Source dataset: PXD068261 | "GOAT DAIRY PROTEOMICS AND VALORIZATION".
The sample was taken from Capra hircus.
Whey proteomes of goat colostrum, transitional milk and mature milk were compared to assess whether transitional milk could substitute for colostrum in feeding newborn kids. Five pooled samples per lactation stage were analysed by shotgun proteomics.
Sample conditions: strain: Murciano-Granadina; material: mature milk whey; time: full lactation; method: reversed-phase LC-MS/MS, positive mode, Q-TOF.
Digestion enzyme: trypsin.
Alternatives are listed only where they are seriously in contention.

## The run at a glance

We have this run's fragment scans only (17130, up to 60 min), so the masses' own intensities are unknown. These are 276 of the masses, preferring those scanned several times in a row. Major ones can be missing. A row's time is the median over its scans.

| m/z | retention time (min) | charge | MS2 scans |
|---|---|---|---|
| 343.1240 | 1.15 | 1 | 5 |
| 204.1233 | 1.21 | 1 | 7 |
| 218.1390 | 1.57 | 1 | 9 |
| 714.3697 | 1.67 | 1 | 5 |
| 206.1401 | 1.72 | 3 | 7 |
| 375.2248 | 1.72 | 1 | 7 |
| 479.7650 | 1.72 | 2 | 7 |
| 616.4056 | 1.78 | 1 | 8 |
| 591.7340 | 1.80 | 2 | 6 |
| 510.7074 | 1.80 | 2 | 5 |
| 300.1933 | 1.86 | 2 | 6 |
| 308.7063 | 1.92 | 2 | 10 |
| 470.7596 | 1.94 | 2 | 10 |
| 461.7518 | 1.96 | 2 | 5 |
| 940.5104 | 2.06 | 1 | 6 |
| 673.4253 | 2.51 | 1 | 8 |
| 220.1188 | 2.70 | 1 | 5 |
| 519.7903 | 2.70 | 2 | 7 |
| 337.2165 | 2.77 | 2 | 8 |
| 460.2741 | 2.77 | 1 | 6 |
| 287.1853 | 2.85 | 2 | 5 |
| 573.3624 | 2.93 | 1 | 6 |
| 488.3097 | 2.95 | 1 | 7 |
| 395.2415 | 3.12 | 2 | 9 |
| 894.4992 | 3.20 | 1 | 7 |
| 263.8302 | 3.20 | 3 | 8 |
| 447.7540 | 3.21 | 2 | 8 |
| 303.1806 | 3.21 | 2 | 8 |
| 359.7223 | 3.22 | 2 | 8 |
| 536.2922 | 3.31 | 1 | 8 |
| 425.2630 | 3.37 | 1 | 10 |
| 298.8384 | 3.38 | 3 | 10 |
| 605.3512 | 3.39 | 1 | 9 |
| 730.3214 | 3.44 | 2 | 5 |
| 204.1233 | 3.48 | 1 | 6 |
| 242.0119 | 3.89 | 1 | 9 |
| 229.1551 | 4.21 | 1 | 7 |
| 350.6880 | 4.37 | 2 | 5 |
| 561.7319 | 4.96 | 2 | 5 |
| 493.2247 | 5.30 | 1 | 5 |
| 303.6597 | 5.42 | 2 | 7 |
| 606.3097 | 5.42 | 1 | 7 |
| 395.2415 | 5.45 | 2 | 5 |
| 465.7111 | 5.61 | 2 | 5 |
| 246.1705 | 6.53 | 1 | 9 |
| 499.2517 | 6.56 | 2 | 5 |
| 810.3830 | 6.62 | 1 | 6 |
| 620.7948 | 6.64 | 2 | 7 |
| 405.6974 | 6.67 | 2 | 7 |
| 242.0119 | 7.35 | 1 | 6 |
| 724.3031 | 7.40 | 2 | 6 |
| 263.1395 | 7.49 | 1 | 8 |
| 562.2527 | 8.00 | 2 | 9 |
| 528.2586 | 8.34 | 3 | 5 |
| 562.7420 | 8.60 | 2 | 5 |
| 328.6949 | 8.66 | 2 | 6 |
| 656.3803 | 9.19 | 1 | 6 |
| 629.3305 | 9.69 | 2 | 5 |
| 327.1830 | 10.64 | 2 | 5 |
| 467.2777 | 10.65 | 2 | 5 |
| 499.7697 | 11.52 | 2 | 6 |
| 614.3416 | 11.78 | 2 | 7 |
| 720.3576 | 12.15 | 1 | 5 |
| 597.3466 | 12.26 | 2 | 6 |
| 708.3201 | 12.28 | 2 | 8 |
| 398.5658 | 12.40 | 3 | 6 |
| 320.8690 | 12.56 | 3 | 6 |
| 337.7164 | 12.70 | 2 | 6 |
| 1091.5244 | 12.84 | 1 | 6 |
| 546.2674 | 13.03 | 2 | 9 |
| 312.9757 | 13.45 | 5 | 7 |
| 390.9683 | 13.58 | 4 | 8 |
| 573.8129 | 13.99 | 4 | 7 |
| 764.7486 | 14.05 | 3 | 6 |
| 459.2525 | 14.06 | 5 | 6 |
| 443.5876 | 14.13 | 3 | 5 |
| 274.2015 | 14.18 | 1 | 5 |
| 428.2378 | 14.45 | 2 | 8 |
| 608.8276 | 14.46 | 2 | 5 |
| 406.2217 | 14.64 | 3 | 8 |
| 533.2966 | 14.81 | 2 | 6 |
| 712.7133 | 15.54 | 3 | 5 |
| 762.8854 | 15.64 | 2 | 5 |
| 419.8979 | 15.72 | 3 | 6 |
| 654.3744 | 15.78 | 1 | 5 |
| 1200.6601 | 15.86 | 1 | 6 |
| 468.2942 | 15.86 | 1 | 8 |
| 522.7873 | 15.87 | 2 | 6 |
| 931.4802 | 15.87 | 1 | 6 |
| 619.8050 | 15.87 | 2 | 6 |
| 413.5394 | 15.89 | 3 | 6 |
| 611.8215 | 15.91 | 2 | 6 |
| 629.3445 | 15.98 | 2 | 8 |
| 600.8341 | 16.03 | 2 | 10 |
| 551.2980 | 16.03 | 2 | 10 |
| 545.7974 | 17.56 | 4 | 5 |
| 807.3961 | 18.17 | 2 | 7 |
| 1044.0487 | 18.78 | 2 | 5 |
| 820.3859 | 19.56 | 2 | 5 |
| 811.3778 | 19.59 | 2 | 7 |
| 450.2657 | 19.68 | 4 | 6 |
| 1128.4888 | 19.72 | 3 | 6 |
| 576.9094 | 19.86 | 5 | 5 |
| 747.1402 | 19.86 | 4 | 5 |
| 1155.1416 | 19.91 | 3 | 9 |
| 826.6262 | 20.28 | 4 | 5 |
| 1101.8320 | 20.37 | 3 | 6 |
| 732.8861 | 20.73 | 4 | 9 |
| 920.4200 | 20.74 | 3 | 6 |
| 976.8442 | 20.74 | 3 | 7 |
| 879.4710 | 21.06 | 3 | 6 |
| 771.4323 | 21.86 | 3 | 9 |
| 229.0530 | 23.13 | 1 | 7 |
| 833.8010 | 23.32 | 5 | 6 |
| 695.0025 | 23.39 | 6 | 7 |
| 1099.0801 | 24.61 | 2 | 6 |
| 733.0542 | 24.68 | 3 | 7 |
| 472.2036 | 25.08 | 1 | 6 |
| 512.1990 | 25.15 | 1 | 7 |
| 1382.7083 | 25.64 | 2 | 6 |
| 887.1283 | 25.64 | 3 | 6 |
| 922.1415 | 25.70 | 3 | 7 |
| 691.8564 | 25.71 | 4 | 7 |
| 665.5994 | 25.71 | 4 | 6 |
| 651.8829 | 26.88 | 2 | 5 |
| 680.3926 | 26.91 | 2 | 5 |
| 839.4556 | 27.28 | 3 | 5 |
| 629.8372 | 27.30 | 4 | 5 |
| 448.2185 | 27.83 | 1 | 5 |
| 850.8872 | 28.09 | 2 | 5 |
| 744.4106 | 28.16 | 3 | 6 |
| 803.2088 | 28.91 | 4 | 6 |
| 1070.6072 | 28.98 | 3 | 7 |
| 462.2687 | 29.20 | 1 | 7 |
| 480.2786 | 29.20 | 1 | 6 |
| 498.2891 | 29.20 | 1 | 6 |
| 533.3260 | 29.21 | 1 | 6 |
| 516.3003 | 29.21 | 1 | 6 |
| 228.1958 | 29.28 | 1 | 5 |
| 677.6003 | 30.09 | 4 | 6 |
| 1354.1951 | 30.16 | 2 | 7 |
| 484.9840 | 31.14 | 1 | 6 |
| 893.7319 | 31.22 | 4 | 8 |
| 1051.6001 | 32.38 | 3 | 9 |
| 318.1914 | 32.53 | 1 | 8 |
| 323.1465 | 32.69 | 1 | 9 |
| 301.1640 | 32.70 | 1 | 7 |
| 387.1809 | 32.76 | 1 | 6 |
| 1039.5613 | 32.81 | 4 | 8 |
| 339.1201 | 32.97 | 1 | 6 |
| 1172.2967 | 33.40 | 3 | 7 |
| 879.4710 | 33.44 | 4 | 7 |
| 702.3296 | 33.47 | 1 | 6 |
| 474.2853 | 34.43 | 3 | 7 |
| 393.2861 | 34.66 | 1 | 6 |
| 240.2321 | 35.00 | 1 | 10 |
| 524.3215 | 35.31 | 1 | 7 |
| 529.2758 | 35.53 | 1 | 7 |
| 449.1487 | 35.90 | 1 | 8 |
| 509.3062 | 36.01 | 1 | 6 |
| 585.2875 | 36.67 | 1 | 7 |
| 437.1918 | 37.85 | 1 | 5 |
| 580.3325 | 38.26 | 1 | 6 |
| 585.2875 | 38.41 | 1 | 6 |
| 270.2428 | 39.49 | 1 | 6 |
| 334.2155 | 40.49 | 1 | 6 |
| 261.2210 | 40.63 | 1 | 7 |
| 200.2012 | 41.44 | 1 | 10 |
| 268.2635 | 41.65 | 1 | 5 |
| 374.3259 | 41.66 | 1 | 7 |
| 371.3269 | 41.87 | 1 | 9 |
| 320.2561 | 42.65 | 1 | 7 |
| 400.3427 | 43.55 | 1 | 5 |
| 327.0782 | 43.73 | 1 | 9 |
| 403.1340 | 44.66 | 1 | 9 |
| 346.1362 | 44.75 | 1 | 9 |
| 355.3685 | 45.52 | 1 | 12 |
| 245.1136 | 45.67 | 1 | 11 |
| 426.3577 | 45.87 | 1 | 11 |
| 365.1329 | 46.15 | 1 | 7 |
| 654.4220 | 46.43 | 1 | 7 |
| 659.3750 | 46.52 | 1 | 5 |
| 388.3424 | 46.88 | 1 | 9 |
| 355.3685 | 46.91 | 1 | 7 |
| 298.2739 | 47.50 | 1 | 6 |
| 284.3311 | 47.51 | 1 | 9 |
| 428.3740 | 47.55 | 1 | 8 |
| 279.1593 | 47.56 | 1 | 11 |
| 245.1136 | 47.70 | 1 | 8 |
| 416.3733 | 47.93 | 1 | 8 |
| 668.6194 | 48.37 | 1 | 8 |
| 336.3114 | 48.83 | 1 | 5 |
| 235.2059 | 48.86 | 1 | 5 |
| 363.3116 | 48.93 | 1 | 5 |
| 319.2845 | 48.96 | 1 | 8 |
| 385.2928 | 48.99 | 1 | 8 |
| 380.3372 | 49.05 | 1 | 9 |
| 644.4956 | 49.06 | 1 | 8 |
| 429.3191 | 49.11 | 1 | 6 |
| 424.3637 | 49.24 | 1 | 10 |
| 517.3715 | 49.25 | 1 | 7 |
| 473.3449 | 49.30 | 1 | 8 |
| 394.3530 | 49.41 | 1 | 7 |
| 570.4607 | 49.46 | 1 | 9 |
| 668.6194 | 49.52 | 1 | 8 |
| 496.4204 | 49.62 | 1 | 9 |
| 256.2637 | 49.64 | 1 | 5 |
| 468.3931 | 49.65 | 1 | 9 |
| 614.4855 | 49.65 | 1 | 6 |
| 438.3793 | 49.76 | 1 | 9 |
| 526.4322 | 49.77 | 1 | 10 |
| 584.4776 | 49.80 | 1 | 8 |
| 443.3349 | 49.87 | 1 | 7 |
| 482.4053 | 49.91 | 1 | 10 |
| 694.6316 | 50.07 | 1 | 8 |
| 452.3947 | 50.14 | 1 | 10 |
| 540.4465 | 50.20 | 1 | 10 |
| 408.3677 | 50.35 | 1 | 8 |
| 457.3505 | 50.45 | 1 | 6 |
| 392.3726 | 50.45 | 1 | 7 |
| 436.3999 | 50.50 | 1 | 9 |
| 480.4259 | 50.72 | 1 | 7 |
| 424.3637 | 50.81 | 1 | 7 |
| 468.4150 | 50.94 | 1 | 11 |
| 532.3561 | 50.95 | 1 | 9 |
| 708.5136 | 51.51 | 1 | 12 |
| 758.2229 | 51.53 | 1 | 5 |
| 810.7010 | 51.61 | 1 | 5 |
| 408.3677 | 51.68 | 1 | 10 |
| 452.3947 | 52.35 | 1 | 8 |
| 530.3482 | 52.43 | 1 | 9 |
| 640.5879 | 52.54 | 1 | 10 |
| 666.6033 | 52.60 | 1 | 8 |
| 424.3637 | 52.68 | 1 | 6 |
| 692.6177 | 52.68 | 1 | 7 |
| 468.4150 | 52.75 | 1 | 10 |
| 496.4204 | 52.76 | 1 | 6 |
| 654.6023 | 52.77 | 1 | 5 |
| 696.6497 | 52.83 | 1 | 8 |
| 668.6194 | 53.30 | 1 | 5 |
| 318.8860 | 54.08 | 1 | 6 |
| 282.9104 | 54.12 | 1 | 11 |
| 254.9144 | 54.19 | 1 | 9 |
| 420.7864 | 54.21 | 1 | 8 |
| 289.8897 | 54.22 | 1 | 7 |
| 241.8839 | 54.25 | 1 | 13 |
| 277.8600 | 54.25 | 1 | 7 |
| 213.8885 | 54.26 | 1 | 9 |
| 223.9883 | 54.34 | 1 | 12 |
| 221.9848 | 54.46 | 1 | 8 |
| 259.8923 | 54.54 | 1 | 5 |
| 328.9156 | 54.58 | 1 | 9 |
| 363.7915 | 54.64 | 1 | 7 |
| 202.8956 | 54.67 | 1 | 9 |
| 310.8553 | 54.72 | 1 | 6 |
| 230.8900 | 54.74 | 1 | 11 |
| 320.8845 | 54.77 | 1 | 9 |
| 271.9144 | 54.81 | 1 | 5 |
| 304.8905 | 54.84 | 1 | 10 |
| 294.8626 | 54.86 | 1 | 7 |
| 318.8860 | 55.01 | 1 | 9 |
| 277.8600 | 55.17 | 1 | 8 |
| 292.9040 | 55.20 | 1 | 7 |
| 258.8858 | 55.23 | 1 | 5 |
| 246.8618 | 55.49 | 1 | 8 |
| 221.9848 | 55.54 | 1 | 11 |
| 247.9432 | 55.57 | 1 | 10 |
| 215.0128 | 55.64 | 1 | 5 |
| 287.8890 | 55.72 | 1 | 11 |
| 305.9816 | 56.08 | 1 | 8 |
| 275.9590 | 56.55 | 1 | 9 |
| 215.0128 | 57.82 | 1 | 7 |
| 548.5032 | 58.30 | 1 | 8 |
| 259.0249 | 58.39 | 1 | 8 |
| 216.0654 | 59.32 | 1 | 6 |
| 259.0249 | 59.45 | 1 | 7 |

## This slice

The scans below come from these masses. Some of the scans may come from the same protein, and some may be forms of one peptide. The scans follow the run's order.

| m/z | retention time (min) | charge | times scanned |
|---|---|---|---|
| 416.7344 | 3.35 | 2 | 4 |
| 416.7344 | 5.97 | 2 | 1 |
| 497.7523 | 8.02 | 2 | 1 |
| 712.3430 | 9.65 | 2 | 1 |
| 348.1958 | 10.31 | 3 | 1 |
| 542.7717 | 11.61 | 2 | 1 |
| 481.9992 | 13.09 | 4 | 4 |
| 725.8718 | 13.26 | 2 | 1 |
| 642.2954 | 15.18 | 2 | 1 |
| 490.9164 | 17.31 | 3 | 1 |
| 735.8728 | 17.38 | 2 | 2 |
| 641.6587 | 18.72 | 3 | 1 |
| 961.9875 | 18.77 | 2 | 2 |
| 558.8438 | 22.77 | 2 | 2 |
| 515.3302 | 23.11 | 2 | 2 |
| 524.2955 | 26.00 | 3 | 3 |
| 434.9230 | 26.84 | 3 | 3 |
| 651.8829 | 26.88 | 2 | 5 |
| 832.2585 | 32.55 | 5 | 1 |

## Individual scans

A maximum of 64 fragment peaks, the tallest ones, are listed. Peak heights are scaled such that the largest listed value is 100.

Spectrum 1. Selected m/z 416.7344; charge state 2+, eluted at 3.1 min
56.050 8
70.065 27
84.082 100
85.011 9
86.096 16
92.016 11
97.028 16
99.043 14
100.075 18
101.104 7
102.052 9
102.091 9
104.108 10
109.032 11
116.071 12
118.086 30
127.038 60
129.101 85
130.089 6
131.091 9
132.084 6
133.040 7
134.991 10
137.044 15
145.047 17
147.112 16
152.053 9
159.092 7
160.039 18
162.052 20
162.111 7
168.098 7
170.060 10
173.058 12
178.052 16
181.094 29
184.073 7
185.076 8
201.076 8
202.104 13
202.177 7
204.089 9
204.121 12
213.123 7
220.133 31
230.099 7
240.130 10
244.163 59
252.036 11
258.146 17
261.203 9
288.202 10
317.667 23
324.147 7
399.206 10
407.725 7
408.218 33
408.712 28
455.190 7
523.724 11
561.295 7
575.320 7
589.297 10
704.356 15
Peptide candidates: {"KETMVPK": "good"}
Protein: Beta-casein (CSN2, P33048)
Interpreted peaks:
- imm(K-NH3), 84.082
- y(1)-H2O, 129.101
- y(2), 244.163
- prec-NH3^2, 408.218
- imm(P), 70.065
- b(2), 258.146
- y(1), 147.112
- y(6), 704.356
- b(2)-H2O, 240.130
- b(5), 589.297
- y(5), 575.320
- prec-H2O^2, 407.725

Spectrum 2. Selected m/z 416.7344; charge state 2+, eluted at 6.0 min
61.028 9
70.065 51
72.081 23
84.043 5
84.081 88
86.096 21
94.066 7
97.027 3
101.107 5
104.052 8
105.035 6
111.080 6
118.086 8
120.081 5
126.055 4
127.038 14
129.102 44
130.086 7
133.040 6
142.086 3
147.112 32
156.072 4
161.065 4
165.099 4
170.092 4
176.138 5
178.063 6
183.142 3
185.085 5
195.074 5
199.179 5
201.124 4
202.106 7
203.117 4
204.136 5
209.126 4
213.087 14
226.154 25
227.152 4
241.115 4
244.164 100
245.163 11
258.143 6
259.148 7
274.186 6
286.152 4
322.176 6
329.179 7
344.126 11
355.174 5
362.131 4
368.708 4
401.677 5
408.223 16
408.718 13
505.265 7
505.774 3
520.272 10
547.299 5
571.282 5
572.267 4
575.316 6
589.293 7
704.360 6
The same precursor as scan 1, but 3 min later. The peaks in common include scan 1's b(2), b(5), y(1), y(2), y(5) and y(6).
Peptide candidates: {"KETMVPK": "good"}
Protein: Beta-casein (CSN2, P33048)
Interpreted peaks:
- y(2), 244.164
- imm(K-NH3), 84.081
- imm(P), 70.065
- y(1)-H2O, 129.102
- y(1), 147.112
- y(2)-H2O, 226.154
- imm(V), 72.081
- prec-NH3^2, 408.223
- imm(M), 104.052
- y(1)-NH3, 130.086
- b(5), 589.293
- b(2), 258.143
- y(6), 704.360
- y(5), 575.316
- b(5)-H2O, 571.282
- a(1), 101.107
- imm(E-H2O), 84.043
- b(5)-NH3, 572.267
- b(2)-NH3, 241.115

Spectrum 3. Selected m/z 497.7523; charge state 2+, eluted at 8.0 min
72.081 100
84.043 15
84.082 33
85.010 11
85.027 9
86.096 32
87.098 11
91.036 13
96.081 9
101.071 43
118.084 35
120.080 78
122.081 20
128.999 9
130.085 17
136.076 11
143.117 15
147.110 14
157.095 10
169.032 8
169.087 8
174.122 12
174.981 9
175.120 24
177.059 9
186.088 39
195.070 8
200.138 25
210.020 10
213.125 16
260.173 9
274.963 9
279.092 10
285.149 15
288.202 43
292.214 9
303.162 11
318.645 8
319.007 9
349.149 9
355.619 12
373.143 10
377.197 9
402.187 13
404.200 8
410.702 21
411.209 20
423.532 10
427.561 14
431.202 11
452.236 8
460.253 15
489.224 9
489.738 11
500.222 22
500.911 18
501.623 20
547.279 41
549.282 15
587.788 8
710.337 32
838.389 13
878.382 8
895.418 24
Peptide candidates: {"VGQYSGDLR": "firm"}
Protein: Complement C3 (C3, A0A452DX18)
Interpreted peaks:
- imm(V), 72.081
- imm(Q), 101.071
- y(2), 288.202
- y(5), 547.279
- y(6), 710.337
- imm(L/I), 86.096
- y(8), 895.418
- y(1), 175.120
- y(7)-H2O^2, 410.702
- b(3), 285.149
- imm(Q-NH3), 84.043
- y(4), 460.253
- y(7), 838.389
- imm(Y), 136.076
- b(2), 157.095
- prec-NH3^2, 489.224
- internal GQY, 349.149
- y(8)-NH3, 878.382

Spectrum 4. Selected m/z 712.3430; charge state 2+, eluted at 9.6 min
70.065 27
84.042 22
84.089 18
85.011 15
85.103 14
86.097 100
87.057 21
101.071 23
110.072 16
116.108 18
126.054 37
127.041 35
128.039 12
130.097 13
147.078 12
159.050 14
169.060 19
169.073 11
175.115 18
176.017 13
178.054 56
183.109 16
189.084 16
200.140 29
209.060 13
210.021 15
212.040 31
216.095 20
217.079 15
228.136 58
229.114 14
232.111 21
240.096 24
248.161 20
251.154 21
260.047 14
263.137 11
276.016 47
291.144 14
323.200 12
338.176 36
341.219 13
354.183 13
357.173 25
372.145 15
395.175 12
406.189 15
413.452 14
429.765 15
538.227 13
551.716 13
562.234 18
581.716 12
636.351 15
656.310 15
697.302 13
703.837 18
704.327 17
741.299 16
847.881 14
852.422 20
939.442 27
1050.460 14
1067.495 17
Peptide candidates: {"INEQSSEANLYR": "firm"}
Protein: MAP28 protein (MAP28, A0A452E537)
Interpreted peaks:
- imm(L/I), 86.097
- b(2), 228.136
- y(2), 338.176
- a(2), 200.140
- y(8), 939.442
- b(3), 357.173
- imm(Q), 101.071
- y(7), 852.422
- prec-NH3^2, 703.837
- y(1), 175.115
- y(9), 1067.495
- y(5), 636.351
- internal NEQ, 372.145
- y(9)-NH3, 1050.460

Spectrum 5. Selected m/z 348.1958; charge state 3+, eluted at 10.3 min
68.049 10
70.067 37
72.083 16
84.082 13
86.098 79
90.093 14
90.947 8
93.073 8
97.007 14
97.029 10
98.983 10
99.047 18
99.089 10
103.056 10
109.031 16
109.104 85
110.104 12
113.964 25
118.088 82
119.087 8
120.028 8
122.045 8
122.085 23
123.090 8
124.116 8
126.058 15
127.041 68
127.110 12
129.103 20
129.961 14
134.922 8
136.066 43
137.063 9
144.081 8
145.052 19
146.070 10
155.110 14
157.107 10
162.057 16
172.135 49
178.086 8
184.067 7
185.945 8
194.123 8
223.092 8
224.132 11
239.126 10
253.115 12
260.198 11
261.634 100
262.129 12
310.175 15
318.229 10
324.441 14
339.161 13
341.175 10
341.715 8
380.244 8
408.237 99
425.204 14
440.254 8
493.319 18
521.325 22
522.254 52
Peptide candidates: {"RPPGLPDKY": "good"}
Protein: Serum amyloid A protein (LOC106503728, A0A452EX53)
Interpreted peaks:
- y(4)^2, 261.634
- b(4), 408.237
- imm(L/I), 86.098
- y(4), 522.254
- imm(P), 70.067
- b(5), 521.325
- y(2), 310.175
- y(3), 425.204
- imm(K-NH3), 84.082
- y(4)-NH3^2, 253.115
- a(4), 380.244

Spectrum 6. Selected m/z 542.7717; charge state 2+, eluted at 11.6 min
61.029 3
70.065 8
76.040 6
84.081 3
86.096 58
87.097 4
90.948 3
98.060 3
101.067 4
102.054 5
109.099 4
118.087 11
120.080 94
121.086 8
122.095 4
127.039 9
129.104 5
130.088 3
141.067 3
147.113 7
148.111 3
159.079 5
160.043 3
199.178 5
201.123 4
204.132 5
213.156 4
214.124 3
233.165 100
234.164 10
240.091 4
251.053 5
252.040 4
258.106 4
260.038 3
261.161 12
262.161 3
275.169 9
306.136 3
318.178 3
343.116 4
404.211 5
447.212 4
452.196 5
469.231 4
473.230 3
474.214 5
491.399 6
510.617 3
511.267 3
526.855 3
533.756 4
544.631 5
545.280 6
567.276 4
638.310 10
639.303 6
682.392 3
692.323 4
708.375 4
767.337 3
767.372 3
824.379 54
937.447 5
Peptide candidates: {"FLGEAYEGAK": "firm"}
Protein: Serum amyloid A protein (LOC106503728, A0A452EX53)
Interpreted peaks:
- a(2), 233.165
- imm(F), 120.080
- imm(L/I), 86.096
- y(8), 824.379
- b(2), 261.161
- y(6), 638.310
- y(3), 275.169
- y(1), 147.113
- y(9), 937.447
- y(4), 404.211
- imm(E), 102.054
- y(9)^2, 469.231
- prec-H2O^2, 533.756
- internal GEA, 258.106
- y(5), 567.276
- y(2)-NH3, 201.123
- b(3), 318.178
- y(7), 767.372
- y(1)-NH3, 130.088
- imm(K-NH3), 84.081

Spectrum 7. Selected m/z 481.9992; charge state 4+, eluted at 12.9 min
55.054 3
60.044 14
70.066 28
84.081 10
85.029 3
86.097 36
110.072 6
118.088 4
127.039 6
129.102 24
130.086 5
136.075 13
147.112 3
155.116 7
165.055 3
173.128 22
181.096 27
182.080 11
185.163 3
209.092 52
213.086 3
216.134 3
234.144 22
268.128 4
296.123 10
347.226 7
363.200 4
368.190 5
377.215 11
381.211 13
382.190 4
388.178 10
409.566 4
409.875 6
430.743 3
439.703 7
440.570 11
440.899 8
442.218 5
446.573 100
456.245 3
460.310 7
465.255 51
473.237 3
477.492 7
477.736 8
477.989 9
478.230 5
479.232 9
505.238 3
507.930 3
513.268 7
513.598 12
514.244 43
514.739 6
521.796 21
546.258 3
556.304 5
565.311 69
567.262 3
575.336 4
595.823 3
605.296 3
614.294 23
Peptide candidates: not identified

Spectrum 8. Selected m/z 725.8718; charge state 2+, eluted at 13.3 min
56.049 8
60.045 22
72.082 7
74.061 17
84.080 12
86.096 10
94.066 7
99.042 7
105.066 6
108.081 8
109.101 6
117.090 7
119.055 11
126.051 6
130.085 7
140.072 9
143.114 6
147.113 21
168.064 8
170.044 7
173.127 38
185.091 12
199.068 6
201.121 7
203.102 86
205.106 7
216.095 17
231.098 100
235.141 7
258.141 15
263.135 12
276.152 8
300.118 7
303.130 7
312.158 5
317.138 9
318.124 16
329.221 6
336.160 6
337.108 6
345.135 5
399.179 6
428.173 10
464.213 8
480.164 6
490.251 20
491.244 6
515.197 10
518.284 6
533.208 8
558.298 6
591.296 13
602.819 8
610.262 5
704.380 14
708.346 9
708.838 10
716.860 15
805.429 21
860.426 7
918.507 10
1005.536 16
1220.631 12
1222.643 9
Peptide candidates: {"TESQSLTLTDVEK": "firm"}
Protein: Beta-casein (CSN2, P33048)
Interpreted peaks:
- b(2), 231.098
- a(2), 203.102
- internal SL-CO, 173.127
- imm(S), 60.045
- y(1), 147.113
- y(7), 805.429
- y(4), 490.251
- a(1), 74.061
- internal SQ, 216.095
- y(9), 1005.536
- b(3), 318.124
- prec-H2O^2, 716.860
- y(2)-H2O, 258.141
- y(6), 704.380
- y(5), 591.296
- y(11), 1220.631
- imm(K-NH3), 84.080
- b(4)-H2O, 428.173
- y(8), 918.507
- imm(L/I), 86.096
- y(2), 276.152
- b(8), 860.426
- b(3)-H2O, 300.118
- y(1)-NH3, 130.085
- imm(V), 72.082
- internal SQS, 303.130
- internal SL, 201.121
- y(10)-H2O^2, 558.298

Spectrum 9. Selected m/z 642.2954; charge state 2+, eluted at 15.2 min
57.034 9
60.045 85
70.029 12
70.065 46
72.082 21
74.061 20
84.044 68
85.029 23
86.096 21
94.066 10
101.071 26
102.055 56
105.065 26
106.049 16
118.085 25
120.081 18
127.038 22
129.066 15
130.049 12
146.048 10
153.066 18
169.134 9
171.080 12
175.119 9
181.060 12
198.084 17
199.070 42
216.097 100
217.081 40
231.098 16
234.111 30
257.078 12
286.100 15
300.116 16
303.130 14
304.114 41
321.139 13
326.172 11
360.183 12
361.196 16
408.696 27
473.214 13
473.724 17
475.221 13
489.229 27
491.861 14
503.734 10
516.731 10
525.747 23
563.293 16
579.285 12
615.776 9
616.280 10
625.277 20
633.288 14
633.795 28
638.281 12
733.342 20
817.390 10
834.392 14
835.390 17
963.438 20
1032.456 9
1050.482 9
Peptide candidates: {"YPVEPFTESQS": "firm"}
Protein: Beta-casein (CSN2, P33048)
Interpreted peaks:
- y(2)-H2O, 216.097
- imm(S), 60.045
- imm(E-H2O), 84.044
- imm(E), 102.055
- imm(P), 70.065
- y(3)-NH3, 304.114
- y(2)-NH3, 217.081
- y(2), 234.111
- b(4), 489.229
- imm(Q), 101.071
- imm(V), 72.082
- imm(T), 74.061
- b(8), 963.438
- b(6), 733.342
- imm(F), 120.081
- y(1), 106.049
- prec-H2O^2, 633.288
- y(3)-H2O, 303.130
- b(7), 834.392
- y(3), 321.139
- b(3), 360.183
- b(9), 1050.482
- b(9)-H2O, 1032.456

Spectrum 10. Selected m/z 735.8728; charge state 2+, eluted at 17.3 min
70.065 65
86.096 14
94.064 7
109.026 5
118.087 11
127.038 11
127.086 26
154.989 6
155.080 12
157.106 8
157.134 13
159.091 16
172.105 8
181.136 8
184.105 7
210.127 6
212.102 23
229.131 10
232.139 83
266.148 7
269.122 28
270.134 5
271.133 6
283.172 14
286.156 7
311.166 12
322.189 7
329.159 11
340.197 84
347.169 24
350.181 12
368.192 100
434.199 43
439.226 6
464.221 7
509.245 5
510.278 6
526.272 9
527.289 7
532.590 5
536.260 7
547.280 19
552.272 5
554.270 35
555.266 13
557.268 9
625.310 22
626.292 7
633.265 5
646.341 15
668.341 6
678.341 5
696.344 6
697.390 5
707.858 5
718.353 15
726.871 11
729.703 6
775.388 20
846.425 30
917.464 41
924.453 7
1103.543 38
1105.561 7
Peptide candidates: {"GPGGVWAAEVISN(+0.98)GR": "firm"}
Protein: Serum amyloid A protein (LOC106503728, A0A452EX53)
Interpreted peaks:
- b(5), 368.192
- a(5), 340.197
- y(2), 232.139
- imm(P), 70.065
- y(4), 434.199
- y(9), 917.464
- y(10), 1103.543
- b(6), 554.270
- y(8), 846.425
- b(4), 269.122
- a(2), 127.086
- y(3), 347.169
- b(3), 212.102
- b(7), 625.310
- y(7), 775.388
- y(5), 547.280
- imm(W), 159.091
- y(6), 646.341
- imm(L/I), 86.096
- b(5)-H2O, 350.181
- b(2), 155.080
- prec-H2O^2, 726.871
- internal WAA, 329.159
- a(6), 526.272
- y(1)-H2O, 157.106
- b(6)-H2O, 536.260
- internal VW, 286.156
- b(10), 924.453
- a(3), 184.105
- b(8), 696.344
- b(8)-H2O, 678.341
- y(10)^2, 552.272

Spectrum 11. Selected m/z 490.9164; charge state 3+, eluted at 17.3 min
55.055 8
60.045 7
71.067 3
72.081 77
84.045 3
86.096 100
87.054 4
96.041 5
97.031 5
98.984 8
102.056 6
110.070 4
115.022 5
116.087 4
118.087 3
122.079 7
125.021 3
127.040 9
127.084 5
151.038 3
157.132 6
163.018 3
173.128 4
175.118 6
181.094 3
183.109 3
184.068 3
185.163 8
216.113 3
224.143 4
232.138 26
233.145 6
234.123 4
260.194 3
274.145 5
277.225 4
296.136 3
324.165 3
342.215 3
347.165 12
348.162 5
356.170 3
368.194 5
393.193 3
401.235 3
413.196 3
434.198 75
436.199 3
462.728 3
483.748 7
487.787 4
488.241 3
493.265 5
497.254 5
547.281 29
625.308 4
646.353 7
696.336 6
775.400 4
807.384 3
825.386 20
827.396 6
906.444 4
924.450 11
Same neutral mass as scan 10, in a different charge state and at about the same time. The peaks in common include that scan's b(8), b(10), y(2), y(3), y(4), y(5), y(6) and y(7).
Peptide candidates: {"GPGGVWAAEVISN(+0.98)GR": "firm"}
Protein: Serum amyloid A protein (LOC106503728, A0A452EX53)
Interpreted peaks:
- imm(L/I), 86.096
- imm(V), 72.081
- y(4), 434.198
- y(5), 547.281
- y(2), 232.138
- b(9), 825.386
- y(3), 347.165
- b(10), 924.450
- imm(S), 60.045
- y(6), 646.353
- y(1), 175.118
- b(8), 696.336
- imm(E), 102.056
- b(5), 368.194
- y(5)^2, 274.145
- y(7), 775.400
- b(7), 625.308
- b(10)-H2O, 906.444
- imm(E-H2O), 84.045
- b(9)-H2O, 807.384

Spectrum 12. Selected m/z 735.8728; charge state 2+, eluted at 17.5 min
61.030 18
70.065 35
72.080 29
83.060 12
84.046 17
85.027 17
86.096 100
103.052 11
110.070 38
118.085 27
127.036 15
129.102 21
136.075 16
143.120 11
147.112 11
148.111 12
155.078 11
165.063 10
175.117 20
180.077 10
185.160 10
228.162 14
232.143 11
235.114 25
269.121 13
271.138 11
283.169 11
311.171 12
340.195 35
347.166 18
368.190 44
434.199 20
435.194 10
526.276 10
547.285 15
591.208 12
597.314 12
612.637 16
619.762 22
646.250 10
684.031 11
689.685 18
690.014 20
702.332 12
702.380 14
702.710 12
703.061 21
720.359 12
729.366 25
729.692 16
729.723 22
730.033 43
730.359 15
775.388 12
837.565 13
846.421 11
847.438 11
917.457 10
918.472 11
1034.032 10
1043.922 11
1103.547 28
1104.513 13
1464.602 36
Same precursor as scan 10 and at about the same time. The peaks in common include scan 10's y(2), y(3), y(4), y(5), y(7), y(8), y(9) and y(10).
Peptide candidates: {"GPGGVWAAEVISN(+0.98)GR": "good"}
Protein: Serum amyloid A protein (LOC106503728, A0A452EX53)
Interpreted peaks:
- imm(L/I), 86.096
- b(5), 368.190
- imm(P), 70.065
- a(5), 340.195
- imm(V), 72.080
- y(10), 1103.547
- y(1), 175.117
- y(4), 434.199
- y(3), 347.166
- y(5), 547.285
- b(4), 269.121
- y(7), 775.388
- internal PGGV, 311.171
- y(8), 846.421
- y(2), 232.143
- b(2), 155.078
- y(9), 917.457

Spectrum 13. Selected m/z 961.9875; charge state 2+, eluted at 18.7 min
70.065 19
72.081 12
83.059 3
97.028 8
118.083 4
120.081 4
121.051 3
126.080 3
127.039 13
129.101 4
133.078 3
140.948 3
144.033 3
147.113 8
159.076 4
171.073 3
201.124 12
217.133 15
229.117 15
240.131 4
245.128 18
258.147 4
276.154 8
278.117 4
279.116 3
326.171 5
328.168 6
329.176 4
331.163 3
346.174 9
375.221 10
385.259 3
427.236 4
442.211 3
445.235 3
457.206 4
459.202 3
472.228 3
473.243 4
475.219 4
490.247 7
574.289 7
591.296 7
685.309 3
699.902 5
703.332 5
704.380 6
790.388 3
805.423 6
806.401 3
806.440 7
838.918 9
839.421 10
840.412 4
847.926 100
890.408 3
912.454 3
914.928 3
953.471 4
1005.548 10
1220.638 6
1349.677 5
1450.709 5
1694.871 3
Relative to scan 8, this peptide measures about 472.23 Da heavier. The peaks in common include that scan's y(1), y(2), y(4), y(5), y(6), y(7), y(9) and y(11). Shifted by that mass: scan 8's b(2) to 703.332 (b(6) here).
Peptide candidates: {"VEPFTESQSLTLTDVEK": "firm"}
Protein: Beta-casein (CSN2, P33048)
Interpreted peaks:
- y(15)^2, 847.926
- imm(P), 70.065
- internal PF, 245.128
- b(2), 229.117
- internal PF-CO, 217.133
- a(2), 201.124
- imm(V), 72.081
- y(15)-NH3^2, 839.421
- y(9), 1005.548
- y(3), 375.221
- y(15)-H2O^2, 838.918
- internal PFT, 346.174
- y(2), 276.154
- y(1), 147.113
- y(4), 490.247
- y(5), 591.296
- b(5), 574.289
- internal PFT-H2O, 328.168
- y(11), 1220.638
- y(6), 704.380
- y(7), 805.423
- b(3), 326.171
- b(6), 703.332
- y(12), 1349.677
- y(13), 1450.709
- prec-NH3^2, 953.471
- internal EPFT, 475.219
- b(4), 473.243
- y(2)-H2O, 258.147
- y(1)-H2O, 129.101
- imm(F), 120.081
- y(14)-H2O^2, 790.388
- b(6)-H2O, 685.309
- y(16)^2, 912.454
- y(15), 1694.871

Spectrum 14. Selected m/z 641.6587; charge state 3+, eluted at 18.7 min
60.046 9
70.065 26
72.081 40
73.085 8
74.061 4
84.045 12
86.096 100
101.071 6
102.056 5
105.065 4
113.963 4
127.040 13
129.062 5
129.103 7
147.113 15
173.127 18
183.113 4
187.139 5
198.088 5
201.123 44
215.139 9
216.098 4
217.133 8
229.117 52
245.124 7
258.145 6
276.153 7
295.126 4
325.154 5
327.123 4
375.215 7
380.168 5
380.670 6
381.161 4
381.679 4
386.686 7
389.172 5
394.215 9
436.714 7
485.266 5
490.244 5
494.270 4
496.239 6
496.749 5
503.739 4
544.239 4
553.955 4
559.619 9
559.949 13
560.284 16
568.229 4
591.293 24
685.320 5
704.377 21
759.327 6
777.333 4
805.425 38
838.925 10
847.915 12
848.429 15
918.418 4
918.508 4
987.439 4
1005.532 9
Same neutral mass as scan 13, in a different charge state and at about the same time. The peaks in common include that scan's y(2), y(3), y(4), y(5), y(6), y(7), y(9) and y(15)^2.
Peptide candidates: {"VEPFTESQSLTLTDVEK": "firm"}
Protein: Beta-casein (CSN2, P33048)
Interpreted peaks:
- imm(L/I), 86.096
- b(2), 229.117
- a(2), 201.123
- imm(V), 72.081
- y(7), 805.425
- imm(P), 70.065
- y(5), 591.293
- y(6), 704.377
- y(1), 147.113
- imm(E-H2O), 84.045
- y(15)^2, 847.915
- y(15)-H2O^2, 838.925
- y(7)-H2O^2, 394.215
- y(9), 1005.532
- internal LT, 215.139
- imm(V) isotope, 73.085
- y(1)-H2O, 129.103
- y(3), 375.215
- y(2), 276.153
- y(2)-H2O, 258.145
- imm(Q), 101.071
- b(6)-H2O, 685.320
- y(4), 490.244
- y(9)-H2O^2, 494.270
- y(8), 918.508
- internal SQ, 216.098
- y(1)^2, 74.061
- b(9)-H2O, 987.439
- b(8), 918.418

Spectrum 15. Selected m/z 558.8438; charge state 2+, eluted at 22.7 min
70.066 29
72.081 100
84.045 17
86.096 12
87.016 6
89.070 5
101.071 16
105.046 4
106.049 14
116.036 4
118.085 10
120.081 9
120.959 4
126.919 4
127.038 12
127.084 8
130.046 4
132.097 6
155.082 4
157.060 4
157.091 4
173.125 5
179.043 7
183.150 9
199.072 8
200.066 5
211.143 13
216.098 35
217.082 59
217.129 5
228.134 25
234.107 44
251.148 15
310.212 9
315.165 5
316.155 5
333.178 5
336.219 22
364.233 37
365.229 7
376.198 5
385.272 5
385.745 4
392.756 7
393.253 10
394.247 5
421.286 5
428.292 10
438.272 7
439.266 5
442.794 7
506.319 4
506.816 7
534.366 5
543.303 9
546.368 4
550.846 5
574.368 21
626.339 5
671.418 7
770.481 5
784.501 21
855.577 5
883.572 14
Peptide candidates: {"LHLPLPLVQS": "firm"}
Protein: Beta-casein (CSN2, P33048)
Interpreted peaks:
- imm(V), 72.081
- y(2)-NH3, 217.082
- y(2), 234.107
- b(3), 364.233
- y(2)-H2O, 216.098
- imm(P), 70.066
- internal VQ, 228.134
- b(7), 784.501
- b(5), 574.368
- imm(Q-NH3), 84.045
- imm(Q), 101.071
- b(2), 251.148
- b(8), 883.572
- y(1), 106.049
- internal LP, 211.143
- imm(L/I), 86.096
- internal LP-CO, 183.150
- internal PLV, 310.212
- internal PLVQ, 438.272
- b(7)^2, 392.756
- b(6), 671.418
- y(3), 333.178
- a(8), 855.577
- y(3)-H2O, 315.165
- b(9)^2, 506.319

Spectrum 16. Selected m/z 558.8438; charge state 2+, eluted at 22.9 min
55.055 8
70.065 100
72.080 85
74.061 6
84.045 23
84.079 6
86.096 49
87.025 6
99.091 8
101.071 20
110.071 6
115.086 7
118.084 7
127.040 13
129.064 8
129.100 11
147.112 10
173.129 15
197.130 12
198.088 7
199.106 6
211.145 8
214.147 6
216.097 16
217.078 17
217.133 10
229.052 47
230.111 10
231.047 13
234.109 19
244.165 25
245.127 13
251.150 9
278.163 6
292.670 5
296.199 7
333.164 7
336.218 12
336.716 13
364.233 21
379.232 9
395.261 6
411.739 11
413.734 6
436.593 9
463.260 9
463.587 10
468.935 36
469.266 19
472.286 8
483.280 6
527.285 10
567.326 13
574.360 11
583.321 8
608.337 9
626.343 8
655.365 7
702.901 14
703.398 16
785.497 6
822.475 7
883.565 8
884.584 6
Same precursor as scan 15 and at about the same time. The peaks in common include scan 15's b(2), b(3), b(5), b(8) and y(2).
Peptide candidates: {"LHLPLPLVQS": "good"}
Protein: Beta-casein (CSN2, P33048)
Interpreted peaks:
- imm(P), 70.065
- imm(V), 72.080
- imm(L/I), 86.096
- imm(Q-NH3), 84.045
- b(3), 364.233
- imm(Q), 101.071
- y(2), 234.109
- y(2)-NH3, 217.078
- y(2)-H2O, 216.097
- b(6)^2, 336.218
- b(5), 574.360
- b(2), 251.150
- b(8), 883.565
- imm(H), 110.071

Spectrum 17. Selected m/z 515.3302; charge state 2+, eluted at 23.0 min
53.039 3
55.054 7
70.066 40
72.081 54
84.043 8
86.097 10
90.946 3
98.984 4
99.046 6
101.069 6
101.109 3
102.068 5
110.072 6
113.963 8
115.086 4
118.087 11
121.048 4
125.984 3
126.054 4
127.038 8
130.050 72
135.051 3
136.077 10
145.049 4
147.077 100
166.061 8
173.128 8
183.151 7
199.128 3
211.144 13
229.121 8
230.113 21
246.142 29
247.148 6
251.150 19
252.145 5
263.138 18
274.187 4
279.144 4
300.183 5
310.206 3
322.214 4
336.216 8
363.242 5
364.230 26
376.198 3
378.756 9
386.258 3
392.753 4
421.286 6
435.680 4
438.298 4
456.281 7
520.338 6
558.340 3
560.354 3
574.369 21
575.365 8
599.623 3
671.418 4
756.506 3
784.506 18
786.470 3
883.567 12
Against scan 15, the neutral mass is about 87.03 Da lighter. Shared peaks include that scan's b(2), b(3), b(5), b(6), b(7), b(7)^2 and b(8). Moved by the same mass: scan 15's y(2) to 147.077 (y(1) here).
Peptide candidates: {"LHLPLPLVQ": "firm"}
Protein: Beta-casein (CSN2, P33048)
Interpreted peaks:
- y(1), 147.077
- y(1)-NH3, 130.050
- imm(V), 72.081
- imm(P), 70.066
- y(2), 246.142
- b(3), 364.230
- b(5), 574.369
- b(2), 251.150
- b(7), 784.506
- internal LP, 211.144
- b(8), 883.567
- imm(L/I), 86.097
- b(6)^2, 336.216
- imm(Q-NH3), 84.043
- y(2)-NH3, 229.121
- y(4), 456.281
- imm(H), 110.072
- b(6), 671.418
- b(7)^2, 392.753
- a(7), 756.506

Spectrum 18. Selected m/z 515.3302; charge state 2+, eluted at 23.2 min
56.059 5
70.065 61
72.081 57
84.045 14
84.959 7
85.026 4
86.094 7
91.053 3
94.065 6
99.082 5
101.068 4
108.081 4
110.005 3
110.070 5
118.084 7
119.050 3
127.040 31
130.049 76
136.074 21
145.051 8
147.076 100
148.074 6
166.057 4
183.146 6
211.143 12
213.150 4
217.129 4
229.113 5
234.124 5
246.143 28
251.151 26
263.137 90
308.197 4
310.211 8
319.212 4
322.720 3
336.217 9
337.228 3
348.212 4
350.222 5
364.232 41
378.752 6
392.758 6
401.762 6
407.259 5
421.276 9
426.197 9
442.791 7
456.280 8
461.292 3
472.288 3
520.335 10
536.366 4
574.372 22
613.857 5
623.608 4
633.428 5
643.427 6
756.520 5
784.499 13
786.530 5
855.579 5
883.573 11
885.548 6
The same precursor as scan 17 and at about the same time. Shared peaks include scan 17's b(5), b(6)^2, b(7), b(7)^2, b(8), y(1), y(2) and y(4).
Peptide candidates: {"LHLPLPLVQ": "firm"}
Protein: Beta-casein (CSN2, P33048)
Interpreted peaks:
- y(1), 147.076
- y(1)-NH3, 130.049
- imm(P), 70.065
- imm(V), 72.081
- b(3), 364.232
- y(2), 246.143
- b(2), 251.151
- b(5), 574.372
- imm(Q-NH3), 84.045
- b(7), 784.499
- internal LP, 211.143
- b(8), 883.573
- internal LPLP, 421.276
- b(6)^2, 336.217
- internal PLV, 310.211
- y(4), 456.280
- imm(L/I), 86.094
- b(7)^2, 392.758
- imm(H), 110.070
- a(8), 855.579
- internal PLP, 308.197
- b(4), 461.292

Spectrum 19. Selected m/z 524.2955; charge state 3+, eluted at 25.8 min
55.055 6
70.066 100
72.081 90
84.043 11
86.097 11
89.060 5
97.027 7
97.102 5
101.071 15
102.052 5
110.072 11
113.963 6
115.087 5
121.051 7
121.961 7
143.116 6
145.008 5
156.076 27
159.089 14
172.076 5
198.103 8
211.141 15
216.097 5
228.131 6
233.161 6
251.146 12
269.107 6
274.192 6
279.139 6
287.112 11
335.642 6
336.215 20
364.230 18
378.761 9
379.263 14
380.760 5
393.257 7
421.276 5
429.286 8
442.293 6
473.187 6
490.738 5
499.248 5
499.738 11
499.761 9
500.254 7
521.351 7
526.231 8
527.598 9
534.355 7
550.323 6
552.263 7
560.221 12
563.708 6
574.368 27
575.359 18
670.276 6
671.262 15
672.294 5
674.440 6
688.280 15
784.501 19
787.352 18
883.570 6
Relative to scan 15, this peptide measures about 454.19 Da heavier. Shared peaks include that scan's b(2), b(3), b(5), b(7) and b(8). Moved by the same mass: that scan's y(3) to 787.352 (y(6) here).
Peptide candidates: {"LHLPLPLVQSWMH": "good"}
Protein: Beta-casein (CSN2, P33048)
Interpreted peaks:
- imm(P), 70.066
- imm(V), 72.081
- y(1), 156.076
- b(5), 574.368
- b(6)^2, 336.215
- b(7), 784.501
- y(6), 787.352
- b(3), 364.230
- y(5)-NH3, 671.262
- y(5), 688.280
- internal LP, 211.141
- imm(Q), 101.071
- imm(W), 159.089
- y(4), 560.221
- b(2), 251.146
- imm(H), 110.072
- imm(L/I), 86.097
- y(2), 287.112
- imm(Q-NH3), 84.043
- b(8), 883.570
- y(3), 473.187
- b(8)^2, 442.293
- y(2)-H2O, 269.107
- y(5)-H2O^2, 335.642
- y(5)-H2O, 670.276
- internal VQ, 228.131
- y(8)-NH3^2, 490.738
- internal LPLP, 421.276
- y(8)^2, 499.248
- internal QS, 216.097

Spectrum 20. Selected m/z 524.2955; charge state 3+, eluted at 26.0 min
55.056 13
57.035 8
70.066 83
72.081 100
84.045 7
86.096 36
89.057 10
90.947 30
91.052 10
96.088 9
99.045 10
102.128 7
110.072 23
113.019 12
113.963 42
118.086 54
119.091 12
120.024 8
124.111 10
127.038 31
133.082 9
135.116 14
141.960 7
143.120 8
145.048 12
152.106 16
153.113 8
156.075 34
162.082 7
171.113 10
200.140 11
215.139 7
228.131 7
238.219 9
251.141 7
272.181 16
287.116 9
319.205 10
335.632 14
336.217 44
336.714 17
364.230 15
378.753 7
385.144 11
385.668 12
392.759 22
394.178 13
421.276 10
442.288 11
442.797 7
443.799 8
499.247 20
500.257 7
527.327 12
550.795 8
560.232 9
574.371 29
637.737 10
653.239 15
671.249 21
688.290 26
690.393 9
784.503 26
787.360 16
The same precursor as scan 19 and at about the same time. Shared peaks include that scan's b(7), b(8)^2, y(1), y(2), y(4), y(5), y(6) and y(8)^2.
Peptide candidates: {"LHLPLPLVQSWMH": "good"}
Protein: Beta-casein (CSN2, P33048)
Interpreted peaks:
- imm(V), 72.081
- imm(P), 70.066
- b(6)^2, 336.217
- imm(L/I), 86.096
- y(1), 156.075
- b(5), 574.371
- b(7), 784.503
- y(5), 688.290
- imm(H), 110.072
- b(7)^2, 392.759
- y(5)-NH3, 671.249
- y(8)^2, 499.247
- y(6), 787.360
- b(3), 364.230
- y(6)^2, 394.178
- y(6)-NH3^2, 385.668
- b(8)^2, 442.288
- internal LPLP, 421.276
- y(4), 560.232
- y(2), 287.116
- imm(Q-NH3), 84.045

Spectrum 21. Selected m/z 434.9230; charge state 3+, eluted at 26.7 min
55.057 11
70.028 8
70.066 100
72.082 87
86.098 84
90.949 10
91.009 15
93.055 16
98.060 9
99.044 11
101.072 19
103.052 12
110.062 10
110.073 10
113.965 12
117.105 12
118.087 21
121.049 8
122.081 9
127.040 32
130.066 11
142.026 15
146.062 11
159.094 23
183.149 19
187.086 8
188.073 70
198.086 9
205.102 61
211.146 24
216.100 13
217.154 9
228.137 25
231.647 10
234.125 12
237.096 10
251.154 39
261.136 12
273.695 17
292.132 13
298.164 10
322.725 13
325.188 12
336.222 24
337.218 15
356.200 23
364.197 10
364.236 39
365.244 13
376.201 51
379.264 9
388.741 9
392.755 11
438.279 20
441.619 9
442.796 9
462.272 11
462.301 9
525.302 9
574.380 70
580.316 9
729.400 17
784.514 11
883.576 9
Against scan 15, this peptide measures about 186.07 Da heavier. The peaks in common include scan 15's b(2), b(3), b(5), b(7), b(7)^2 and b(8). Shifted by that mass: scan 15's y(1) to 292.132 (y(2) here).
Peptide candidates: {"LHLPLPLVQSW": "firm"}
Protein: Beta-casein (CSN2, P33048)
Interpreted peaks:
- imm(P), 70.066
- imm(V), 72.082
- imm(L/I), 86.098
- b(5), 574.380
- y(1), 205.102
- b(3), 364.236
- b(2), 251.154
- internal VQ, 228.137
- b(6)^2, 336.222
- internal LP, 211.146
- imm(W), 159.094
- internal PLVQ, 438.279
- imm(Q), 101.072
- y(6), 729.400
- y(2), 292.132
- internal QS, 216.100
- b(7), 784.514
- b(7)^2, 392.755
- imm(H), 110.073
- b(8), 883.576

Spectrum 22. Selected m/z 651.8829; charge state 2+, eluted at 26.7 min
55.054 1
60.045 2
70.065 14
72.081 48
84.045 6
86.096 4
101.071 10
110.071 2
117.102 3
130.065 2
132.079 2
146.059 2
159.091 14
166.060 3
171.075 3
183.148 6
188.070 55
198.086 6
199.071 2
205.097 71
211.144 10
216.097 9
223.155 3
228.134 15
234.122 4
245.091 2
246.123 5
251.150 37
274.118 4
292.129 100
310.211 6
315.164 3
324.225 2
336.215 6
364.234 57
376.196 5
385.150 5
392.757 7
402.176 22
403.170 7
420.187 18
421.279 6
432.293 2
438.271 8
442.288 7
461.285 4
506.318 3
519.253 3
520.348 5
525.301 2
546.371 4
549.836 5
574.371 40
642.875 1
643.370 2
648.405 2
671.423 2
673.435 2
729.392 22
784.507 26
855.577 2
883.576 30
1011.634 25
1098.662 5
Same neutral mass as scan 21, in a different charge state and at about the same time. Shared peaks include that scan's b(5), b(6)^2, b(7), b(7)^2, b(8), y(1), y(2) and y(6).
Peptide candidates: {"LHLPLPLVQSW": "firm"}
Protein: Beta-casein (CSN2, P33048)
Interpreted peaks:
- y(2), 292.129
- y(1), 205.097
- b(3), 364.234
- imm(V), 72.081
- b(5), 574.371
- b(2), 251.150
- b(8), 883.576
- b(7), 784.507
- b(9), 1011.634
- y(3)-H2O, 402.176
- y(6), 729.392
- y(3), 420.187
- internal VQ, 228.134
- imm(W), 159.091
- imm(P), 70.065
- internal LP, 211.144
- imm(Q), 101.071
- internal QS, 216.097
- internal PLVQ, 438.271
- b(7)^2, 392.757
- b(8)^2, 442.288
- internal QS-H2O, 198.086
- internal LP-CO, 183.148
- imm(Q-NH3), 84.045
- b(6)^2, 336.215
- internal LPLP, 421.279
- internal PLV, 310.211
- internal PLPLV, 520.348
- b(10)^2, 549.836
- b(10), 1098.662
- a(5), 546.371
- y(2)-H2O, 274.118
- imm(L/I), 86.096
- b(4), 461.285
- b(9)^2, 506.318
- y(4), 519.253
- a(2), 223.155
- internal VQS, 315.164
- internal PLPLVQ, 648.405
- internal PLVQS, 525.301
- imm(S), 60.045
- imm(H), 110.071
- internal LPL, 324.225
- prec-NH3^2, 643.370
- b(6), 671.423
- a(8), 855.577
- prec-H2O^2, 642.875

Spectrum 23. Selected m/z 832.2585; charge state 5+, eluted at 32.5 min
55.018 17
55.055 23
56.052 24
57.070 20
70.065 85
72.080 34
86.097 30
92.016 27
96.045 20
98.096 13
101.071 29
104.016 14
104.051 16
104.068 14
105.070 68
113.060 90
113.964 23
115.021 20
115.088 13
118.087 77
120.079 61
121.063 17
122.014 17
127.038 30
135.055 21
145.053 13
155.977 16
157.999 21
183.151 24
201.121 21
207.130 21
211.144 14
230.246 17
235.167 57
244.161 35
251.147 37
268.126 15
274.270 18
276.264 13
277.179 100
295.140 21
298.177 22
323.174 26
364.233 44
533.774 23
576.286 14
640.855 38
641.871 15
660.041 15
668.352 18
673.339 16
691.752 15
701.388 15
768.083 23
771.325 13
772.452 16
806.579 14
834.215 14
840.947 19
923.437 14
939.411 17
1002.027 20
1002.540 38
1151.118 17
Peptide candidates: {"LHLPLPLVQSWMHQPPQPLSPTVMFPPQSVLSLSQPK with an M+2 precursor": "tentative"}
Protein: Beta-casein (CSN2, P33048), if the peptide is right
Interpreted peaks:
- imm(P), 70.065
- imm(F), 120.079
- b(3), 364.233
- y(12)^2, 640.855
- b(2), 251.147
- y(2), 244.161
- imm(V), 72.080
- imm(L/I), 86.097
- imm(Q), 101.071
- b(17)^2, 1002.027
- b(14)^2, 840.947
- b(17)^3, 668.352
- imm(M), 104.051
- y(7), 772.452

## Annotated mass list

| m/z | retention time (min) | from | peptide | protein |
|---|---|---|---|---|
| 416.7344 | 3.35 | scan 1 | KETMVPK | CSN2 |
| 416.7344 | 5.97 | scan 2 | KETMVPK | CSN2 |
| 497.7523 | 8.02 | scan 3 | VGQYSGDLR | Complement C3 (A0A452DX18) |
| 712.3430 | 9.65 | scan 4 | INEQSSEANLYR | MAP28 |
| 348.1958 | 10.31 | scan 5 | RPPGLPDKY | Serum amyloid A protein (A0A452EX53) |
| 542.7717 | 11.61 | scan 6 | FLGEAYEGAK | Serum amyloid A protein (A0A452EX53) |
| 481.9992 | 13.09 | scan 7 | unlabelled | - |
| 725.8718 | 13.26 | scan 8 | TESQSLTLTDVEK | CSN2 |
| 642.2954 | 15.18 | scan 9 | YPVEPFTESQS | CSN2 |
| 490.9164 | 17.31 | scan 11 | GPGGVWAAEVISN(+0.98)GR | Serum amyloid A protein (A0A452EX53) |
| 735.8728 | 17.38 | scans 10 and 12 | GPGGVWAAEVISN(+0.98)GR | Serum amyloid A protein (A0A452EX53) |
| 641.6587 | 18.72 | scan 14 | VEPFTESQSLTLTDVEK | CSN2 |
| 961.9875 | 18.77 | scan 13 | VEPFTESQSLTLTDVEK | CSN2 |
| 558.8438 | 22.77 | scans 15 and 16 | LHLPLPLVQS | CSN2 |
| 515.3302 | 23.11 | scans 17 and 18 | LHLPLPLVQ | CSN2 |
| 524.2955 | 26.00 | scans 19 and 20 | LHLPLPLVQSWMH | CSN2 |
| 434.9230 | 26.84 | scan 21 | LHLPLPLVQSW | CSN2 |
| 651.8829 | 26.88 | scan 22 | LHLPLPLVQSW | CSN2 |
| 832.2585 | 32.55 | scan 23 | LHLPLPLVQSWMHQPPQPLSPTVMFPPQSVLSLSQPK with an M+2 precursor (uncertain) | CSN2, if the peptide is right |

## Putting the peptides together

- Scans 1, 2, 8, 9, 13, 14, 15, 16, 17, 18, 19, 20, 21 and 22: 8 peptides of Beta-casein (CSN2, P33048). These scans cover residues 114-120 and 129-160 of its 222 residues. Scan 23 may belong here too.
- Scans 5, 6, 10, 11 and 12: 3 peptides of Serum amyloid A protein (LOC106503728, A0A452EX53). These scans cover residues 23-32, 65-79 and 122-130 of its 130 residues.